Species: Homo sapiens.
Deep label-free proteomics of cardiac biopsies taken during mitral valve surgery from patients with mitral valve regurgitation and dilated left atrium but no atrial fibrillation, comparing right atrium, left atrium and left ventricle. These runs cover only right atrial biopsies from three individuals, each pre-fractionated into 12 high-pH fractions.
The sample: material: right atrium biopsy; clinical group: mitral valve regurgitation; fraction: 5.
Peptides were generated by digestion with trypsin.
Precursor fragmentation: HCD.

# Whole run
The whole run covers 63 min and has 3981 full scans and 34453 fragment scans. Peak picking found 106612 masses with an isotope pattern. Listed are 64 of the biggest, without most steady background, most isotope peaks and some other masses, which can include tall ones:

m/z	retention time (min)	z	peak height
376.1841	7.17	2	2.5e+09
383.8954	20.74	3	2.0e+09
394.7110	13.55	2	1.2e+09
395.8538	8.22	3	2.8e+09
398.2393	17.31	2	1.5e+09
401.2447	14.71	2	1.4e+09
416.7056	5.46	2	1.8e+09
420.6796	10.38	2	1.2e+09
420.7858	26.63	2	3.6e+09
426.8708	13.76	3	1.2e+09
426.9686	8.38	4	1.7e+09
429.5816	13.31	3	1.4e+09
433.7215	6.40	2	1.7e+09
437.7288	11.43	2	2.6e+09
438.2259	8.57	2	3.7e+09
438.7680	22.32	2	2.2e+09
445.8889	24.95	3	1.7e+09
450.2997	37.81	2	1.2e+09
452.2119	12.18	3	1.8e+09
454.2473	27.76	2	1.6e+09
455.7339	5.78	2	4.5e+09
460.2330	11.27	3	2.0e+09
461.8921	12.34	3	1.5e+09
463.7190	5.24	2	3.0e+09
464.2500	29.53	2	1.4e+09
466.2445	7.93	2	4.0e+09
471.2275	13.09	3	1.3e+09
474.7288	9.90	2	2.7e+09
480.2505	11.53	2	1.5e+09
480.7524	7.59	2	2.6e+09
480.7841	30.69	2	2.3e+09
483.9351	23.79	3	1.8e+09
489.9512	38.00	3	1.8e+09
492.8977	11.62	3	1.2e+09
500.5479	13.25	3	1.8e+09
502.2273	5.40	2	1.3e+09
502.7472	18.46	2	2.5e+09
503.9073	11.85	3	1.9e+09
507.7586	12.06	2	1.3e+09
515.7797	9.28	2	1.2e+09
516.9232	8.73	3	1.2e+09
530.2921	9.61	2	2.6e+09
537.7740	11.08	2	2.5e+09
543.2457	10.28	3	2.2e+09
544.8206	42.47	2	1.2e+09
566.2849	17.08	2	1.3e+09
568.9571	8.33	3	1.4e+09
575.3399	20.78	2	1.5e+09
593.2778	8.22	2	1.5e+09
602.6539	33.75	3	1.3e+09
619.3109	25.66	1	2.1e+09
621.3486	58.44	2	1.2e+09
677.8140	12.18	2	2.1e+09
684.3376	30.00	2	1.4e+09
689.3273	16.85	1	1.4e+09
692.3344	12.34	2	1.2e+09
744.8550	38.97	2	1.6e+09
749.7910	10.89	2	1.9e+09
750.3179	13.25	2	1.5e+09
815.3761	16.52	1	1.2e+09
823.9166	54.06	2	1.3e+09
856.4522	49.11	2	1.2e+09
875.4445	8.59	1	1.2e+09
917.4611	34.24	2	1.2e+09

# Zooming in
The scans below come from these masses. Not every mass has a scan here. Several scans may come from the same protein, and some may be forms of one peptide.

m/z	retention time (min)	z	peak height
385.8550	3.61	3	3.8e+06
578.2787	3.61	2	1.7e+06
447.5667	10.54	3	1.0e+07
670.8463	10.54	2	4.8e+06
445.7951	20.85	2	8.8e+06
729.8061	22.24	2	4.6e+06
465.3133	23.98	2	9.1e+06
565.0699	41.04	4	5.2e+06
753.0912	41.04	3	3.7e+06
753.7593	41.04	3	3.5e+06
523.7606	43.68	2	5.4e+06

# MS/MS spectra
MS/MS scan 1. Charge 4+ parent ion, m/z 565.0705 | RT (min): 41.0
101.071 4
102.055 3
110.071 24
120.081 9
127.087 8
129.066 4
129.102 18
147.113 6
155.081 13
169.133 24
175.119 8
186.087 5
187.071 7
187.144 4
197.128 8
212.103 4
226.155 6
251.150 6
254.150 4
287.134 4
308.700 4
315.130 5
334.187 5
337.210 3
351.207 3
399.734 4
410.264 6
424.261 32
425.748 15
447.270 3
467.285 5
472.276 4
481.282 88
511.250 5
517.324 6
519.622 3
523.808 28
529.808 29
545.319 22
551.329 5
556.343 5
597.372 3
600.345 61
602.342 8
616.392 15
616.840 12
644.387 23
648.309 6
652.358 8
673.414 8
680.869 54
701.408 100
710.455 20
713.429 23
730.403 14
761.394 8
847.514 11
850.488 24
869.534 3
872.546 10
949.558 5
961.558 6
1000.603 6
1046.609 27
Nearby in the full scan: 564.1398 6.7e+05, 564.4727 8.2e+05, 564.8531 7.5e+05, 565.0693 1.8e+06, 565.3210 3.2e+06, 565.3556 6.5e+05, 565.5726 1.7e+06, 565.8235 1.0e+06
Annotated peaks:
ion	m/z
y1	175.12
y5	600.35
y6	713.43
y7	850.49
y7(2+)	425.75
y8	949.56
y9	1046.61
y9(2+)	523.81
y11(2+)	616.84
y12(2+)	652.36
y13(2+)	680.87
y14(2+)	730.40
y15(3+)	519.62
b5	545.32
b6	644.39
b7	701.41
b7(2+)	351.21
b8(2+)	399.73
a5	517.32
a6	616.39
a7	673.41
int. GP-CO	127.09
int. GA	129.07
int. GP	155.08
int. PV-CO	169.13
int. GAG	186.09
int. GE	187.07
int. PV	197.13
int. HL	251.15
int. VGP	254.15
int. GAGE	315.13
int. PVH	334.19
int. PVHL	447.27
int. PVGAGE	511.25
immonium Q	101.07
immonium E	102.06
immonium H	110.07
immonium F	120.08
Assignment: FRVAAVGPVGAGEPVHLPQTVR
Confidence in the match: 0.99
Lower-ranked matches: nothing close
Protein: Obscurin (OBSCN, Q5VST9)

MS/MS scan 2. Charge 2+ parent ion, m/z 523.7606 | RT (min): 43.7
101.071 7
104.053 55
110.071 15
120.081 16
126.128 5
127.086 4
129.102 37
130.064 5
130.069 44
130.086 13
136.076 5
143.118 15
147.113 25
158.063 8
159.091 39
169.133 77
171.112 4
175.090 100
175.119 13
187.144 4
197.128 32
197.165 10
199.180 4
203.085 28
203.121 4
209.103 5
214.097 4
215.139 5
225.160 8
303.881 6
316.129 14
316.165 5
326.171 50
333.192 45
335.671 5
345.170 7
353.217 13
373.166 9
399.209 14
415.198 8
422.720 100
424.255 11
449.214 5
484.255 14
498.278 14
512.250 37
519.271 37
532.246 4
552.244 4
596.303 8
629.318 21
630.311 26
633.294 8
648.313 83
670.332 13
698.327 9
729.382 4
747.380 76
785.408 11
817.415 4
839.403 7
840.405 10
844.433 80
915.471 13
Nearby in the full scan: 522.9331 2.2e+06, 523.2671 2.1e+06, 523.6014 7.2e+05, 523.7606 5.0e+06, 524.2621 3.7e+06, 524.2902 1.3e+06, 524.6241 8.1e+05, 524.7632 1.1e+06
Annotated peaks:
ion	m/z
y1	147.11
y2	333.19
y3	519.27
y4	648.31
y5	747.38
y6	844.43
y6(2+)	422.72
y7	915.47
b2	203.09
b4	399.21
y1-H2O	129.10
y1-NH3	130.09
y2-NH3	316.17
a2	175.09
int. PV-CO	169.13
int. PV	197.13
int. EW	316.13
int. PVE	326.17
int. WW-CO	345.17
int. WW	373.17
int. VEW	415.20
int. PVEW	512.25
int. PVEWW	698.33
immonium M	104.05
immonium W	159.09
Assignment: MAPVEWWK
Confidence in the match: 0.99
Lower-ranked matches: nothing close
Protein: Obscurin (OBSCN, Q5VST9)

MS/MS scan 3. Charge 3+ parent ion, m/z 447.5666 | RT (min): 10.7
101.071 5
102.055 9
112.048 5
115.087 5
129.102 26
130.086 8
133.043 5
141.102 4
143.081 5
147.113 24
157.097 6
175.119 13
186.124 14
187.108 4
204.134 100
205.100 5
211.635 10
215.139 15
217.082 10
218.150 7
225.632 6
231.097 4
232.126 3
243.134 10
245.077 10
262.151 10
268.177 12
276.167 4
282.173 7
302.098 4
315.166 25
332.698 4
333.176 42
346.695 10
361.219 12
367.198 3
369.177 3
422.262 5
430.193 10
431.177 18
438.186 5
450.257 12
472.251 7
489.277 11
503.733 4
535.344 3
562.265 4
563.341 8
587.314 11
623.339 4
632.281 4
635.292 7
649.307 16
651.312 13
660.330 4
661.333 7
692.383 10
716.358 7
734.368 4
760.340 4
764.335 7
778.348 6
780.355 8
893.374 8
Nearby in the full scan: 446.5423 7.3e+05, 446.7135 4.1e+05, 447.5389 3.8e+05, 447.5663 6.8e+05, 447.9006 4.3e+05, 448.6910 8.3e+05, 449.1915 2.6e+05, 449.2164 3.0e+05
Annotated peaks:
ion	m/z
y1	175.12
y2	262.15
y3	361.22
y4	489.28
y5	649.31
y6	778.35
b4	450.26
b4(2+)	225.63
b5	563.34
b5(2+)	282.17
b6	692.38
b6(2+)	346.70
y4-NH3	472.25
y5-NH3	632.28
y6-H2O	760.34
b3-H2O	333.18
a4	422.26
a5	535.34
int. QVS	315.17
immonium Q	101.07
immonium E	102.06
immonium C(cam)	133.04
Assignment: HRGVLEC(cam)QVSR
Confidence in the match: 0.99
Lower-ranked matches: nothing close
Protein: Obscurin (OBSCN, Q5VST9)

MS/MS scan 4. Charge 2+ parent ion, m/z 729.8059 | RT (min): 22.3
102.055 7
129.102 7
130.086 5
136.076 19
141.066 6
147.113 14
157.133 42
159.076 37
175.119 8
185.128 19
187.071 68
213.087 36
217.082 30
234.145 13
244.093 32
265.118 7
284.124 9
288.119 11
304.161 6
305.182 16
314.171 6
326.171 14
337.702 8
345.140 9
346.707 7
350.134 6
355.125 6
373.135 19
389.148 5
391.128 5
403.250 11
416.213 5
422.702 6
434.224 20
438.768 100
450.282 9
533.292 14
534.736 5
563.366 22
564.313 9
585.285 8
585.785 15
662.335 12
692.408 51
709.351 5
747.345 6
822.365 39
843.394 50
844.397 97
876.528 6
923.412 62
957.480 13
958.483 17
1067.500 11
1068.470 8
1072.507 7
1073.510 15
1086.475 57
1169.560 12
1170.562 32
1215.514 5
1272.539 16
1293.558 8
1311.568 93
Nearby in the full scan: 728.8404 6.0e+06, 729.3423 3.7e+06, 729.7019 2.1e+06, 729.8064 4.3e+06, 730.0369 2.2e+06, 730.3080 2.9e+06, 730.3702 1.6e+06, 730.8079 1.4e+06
Annotated peaks:
ion	m/z
y1	147.11
y2	234.15
y3	305.18
y4	434.22
y5	533.29
y6	662.34
y7	822.37
y8	923.41
y9	1086.48
y10	1215.51
y11	1272.54
b2	187.07
b3	244.09
b4	373.14
y1-H2O	129.10
y1-NH3	130.09
y4-H2O	416.21
y9-H2O	1068.47
y9-H2O(2+)	534.74
b4-H2O	355.13
a2	159.08
a4	345.14
int. EAS	288.12
int. GEY	350.13
int. C(cam)EV	389.15
int. TC(cam)E	391.13
immonium E	102.06
immonium Y	136.08
Assignment: DAGEYTC(cam)EVEASK
Confidence in the match: 0.99
Lower-ranked matches: nothing close
Protein: Obscurin (OBSCN, Q5VST9)

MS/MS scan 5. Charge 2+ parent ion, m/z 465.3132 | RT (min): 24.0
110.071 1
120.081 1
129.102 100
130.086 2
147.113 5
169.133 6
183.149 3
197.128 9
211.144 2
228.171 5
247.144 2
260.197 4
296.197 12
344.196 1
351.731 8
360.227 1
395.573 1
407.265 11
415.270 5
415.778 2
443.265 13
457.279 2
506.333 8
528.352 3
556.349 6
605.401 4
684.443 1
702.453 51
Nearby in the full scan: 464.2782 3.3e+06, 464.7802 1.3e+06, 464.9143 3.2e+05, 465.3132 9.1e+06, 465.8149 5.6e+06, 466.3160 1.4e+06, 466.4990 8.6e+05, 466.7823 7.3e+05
Annotated peaks:
ion	m/z
y1	147.11
y2	260.20
y3	407.27
y4	506.33
y5	605.40
y6	702.45
y6(2+)	351.73
y7(2+)	415.78
b2	228.17
y1-H2O	129.10
y1-NH3	130.09
b2-NH3	211.14
int. PVV	296.20
int. VFL	360.23
int. PVVF	443.27
int. PVVFL	556.35
immonium F	120.08
Assignment: VKPVVFLK
Confidence in the match: 0.99
Lower-ranked matches: nothing close
Protein: Obscurin (OBSCN, Q5VST9)

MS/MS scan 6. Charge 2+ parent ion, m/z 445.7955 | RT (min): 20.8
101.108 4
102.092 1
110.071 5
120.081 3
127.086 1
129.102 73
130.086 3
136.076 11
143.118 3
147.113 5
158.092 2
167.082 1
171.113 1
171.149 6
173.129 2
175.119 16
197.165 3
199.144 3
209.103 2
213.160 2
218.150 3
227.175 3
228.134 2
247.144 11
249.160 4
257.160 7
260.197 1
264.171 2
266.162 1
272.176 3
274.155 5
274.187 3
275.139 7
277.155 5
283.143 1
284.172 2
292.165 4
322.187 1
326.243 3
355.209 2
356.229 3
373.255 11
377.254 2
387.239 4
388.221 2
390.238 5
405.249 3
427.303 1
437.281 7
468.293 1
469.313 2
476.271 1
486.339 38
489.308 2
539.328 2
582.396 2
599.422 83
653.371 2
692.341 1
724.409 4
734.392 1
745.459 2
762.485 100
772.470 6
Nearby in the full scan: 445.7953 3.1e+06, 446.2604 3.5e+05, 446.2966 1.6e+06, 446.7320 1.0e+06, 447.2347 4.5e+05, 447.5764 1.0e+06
Annotated peaks:
ion	m/z
y1	175.12
y2	274.19
y3	373.26
y4	486.34
y5	599.42
y6	762.49
b2	292.17
b3	405.25
y1-NH3	158.09
y2-NH3	257.16
y3-NH3	356.23
y4-NH3	469.31
y5-NH3	582.40
y6-NH3	745.46
b2-H2O	274.16
b2-NH3	275.14
b3-H2O	387.24
b3-NH3	388.22
a1	101.11
a2	264.17
a3	377.25
parent-NH3(2+)	437.28
int. VV-CO	171.15
int. VV	199.14
int. LV	213.16
int. IL	227.18
int. YI-CO	249.16
int. YI	277.16
int. ILV	326.24
int. YIL	390.24
int. YILV	489.31
immonium Y	136.08
Assignment: KYILVVR
Confidence in the match: 0.60
Lower-ranked matches: KYLIVVR 0.35
Protein: Obscurin (OBSCN, Q5VST9) (or a close relative)

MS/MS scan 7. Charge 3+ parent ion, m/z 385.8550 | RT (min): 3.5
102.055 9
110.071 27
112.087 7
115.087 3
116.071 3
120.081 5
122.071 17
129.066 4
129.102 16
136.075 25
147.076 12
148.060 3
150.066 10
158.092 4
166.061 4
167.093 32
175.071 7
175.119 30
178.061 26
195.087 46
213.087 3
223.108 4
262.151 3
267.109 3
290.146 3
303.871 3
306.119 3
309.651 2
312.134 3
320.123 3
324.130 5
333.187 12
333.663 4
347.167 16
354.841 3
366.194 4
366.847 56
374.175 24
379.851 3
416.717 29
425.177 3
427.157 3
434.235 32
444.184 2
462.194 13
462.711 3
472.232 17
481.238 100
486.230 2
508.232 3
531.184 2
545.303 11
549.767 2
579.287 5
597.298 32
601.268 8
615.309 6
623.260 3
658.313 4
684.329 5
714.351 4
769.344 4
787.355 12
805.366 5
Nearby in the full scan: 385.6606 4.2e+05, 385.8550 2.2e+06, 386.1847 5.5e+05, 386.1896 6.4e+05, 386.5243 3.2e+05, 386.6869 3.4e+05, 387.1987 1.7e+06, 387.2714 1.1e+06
Annotated peaks:
ion	m/z
y1	175.12
y2	290.15
y3	347.17
y4	462.19
y5(2+)	309.65
y6(2+)	366.19
y7(2+)	416.72
y8(2+)	481.24
y9(2+)	549.77
y9(3+)	366.85
b2	195.09
b3	324.13
b4	425.18
y1-NH3	158.09
y4-H2O	444.18
y5-NH3	601.27
y6-NH3	714.35
y8-H2O(2+)	472.23
b3-H2O	306.12
a2	167.09
parent-H2O(3+)	379.85
int. HE	267.11
immonium E	102.06
immonium H	110.07
immonium R-NH3	112.09
Assignment: GHETLRDGDR
Confidence in the match: 0.99
Lower-ranked matches: nothing close
Protein: Obscurin (OBSCN, Q5VST9)

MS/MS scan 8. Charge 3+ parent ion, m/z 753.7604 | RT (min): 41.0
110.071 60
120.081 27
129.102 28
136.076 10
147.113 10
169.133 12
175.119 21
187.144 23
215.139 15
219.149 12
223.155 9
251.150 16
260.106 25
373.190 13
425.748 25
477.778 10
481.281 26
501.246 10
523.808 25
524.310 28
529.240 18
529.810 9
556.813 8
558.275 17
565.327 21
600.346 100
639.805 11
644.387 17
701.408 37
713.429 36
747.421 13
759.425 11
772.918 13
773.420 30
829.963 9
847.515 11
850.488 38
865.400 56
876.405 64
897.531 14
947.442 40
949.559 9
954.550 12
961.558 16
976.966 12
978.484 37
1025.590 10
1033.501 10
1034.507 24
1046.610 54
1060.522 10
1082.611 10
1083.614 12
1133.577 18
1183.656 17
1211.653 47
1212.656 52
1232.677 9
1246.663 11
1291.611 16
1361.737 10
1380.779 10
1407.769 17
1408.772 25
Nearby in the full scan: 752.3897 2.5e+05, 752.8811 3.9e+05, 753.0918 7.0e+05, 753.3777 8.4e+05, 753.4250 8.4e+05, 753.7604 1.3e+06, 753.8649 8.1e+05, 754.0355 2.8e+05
Annotated peaks:
ion	m/z
y1	175.12
y5	600.35
y6	713.43
y7	850.49
y7(2+)	425.75
y8	949.56
y9	1046.61
y9(2+)	523.81
y11	1232.68
b6	644.39
b7	701.41
b9	897.53
b10	954.55
b10(2+)	477.78
b11	1025.59
b12	1082.61
b13	1211.65
b15	1407.77
b16(2+)	772.92
a13	1183.66
parent-NH3(3+)	747.42
int. HL-CO	223.16
int. HL	251.15
immonium H	110.07
immonium F	120.08
y9(2+)+i	524.31
b16(2+)+i	773.42
b12+i	1083.61
b13+i	1212.66
b15+i	1408.77
Assignment: FRVAAVGPVGAGEPVHLPQTVR at M+2
Confidence in the match: 0.99
Lower-ranked matches: nothing close
Protein: Obscurin (OBSCN, Q5VST9)

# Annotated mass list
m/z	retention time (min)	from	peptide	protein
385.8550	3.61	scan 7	GHETLRDGDR	OBSCN
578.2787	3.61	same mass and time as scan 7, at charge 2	GHETLRDGDR	OBSCN
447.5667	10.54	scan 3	HRGVLEC(cam)QVSR	OBSCN
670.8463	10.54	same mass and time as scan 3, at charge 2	HRGVLEC(cam)QVSR	OBSCN
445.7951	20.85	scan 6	KYILVVR (I or L uncertain)	OBSCN (or a close relative)
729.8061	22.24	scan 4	DAGEYTC(cam)EVEASK	OBSCN
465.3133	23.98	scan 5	VKPVVFLK	OBSCN
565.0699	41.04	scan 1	FRVAAVGPVGAGEPVHLPQTVR	OBSCN
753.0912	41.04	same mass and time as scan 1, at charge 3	FRVAAVGPVGAGEPVHLPQTVR	OBSCN
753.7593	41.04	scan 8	FRVAAVGPVGAGEPVHLPQTVR at M+2	OBSCN
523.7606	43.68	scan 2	MAPVEWWK	OBSCN

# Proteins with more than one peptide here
- Scans 1, 2, 3, 4, 5, 6, 7 and 8: 7 peptides of Obscurin (OBSCN, Q5VST9). These scans cover residues 2305-2315, 2644-2651, 2791-2797, 2892-2904, 3652-3669 and 4594-4615 of its 7968 residues. 1 of the peptides could also come from a close relative.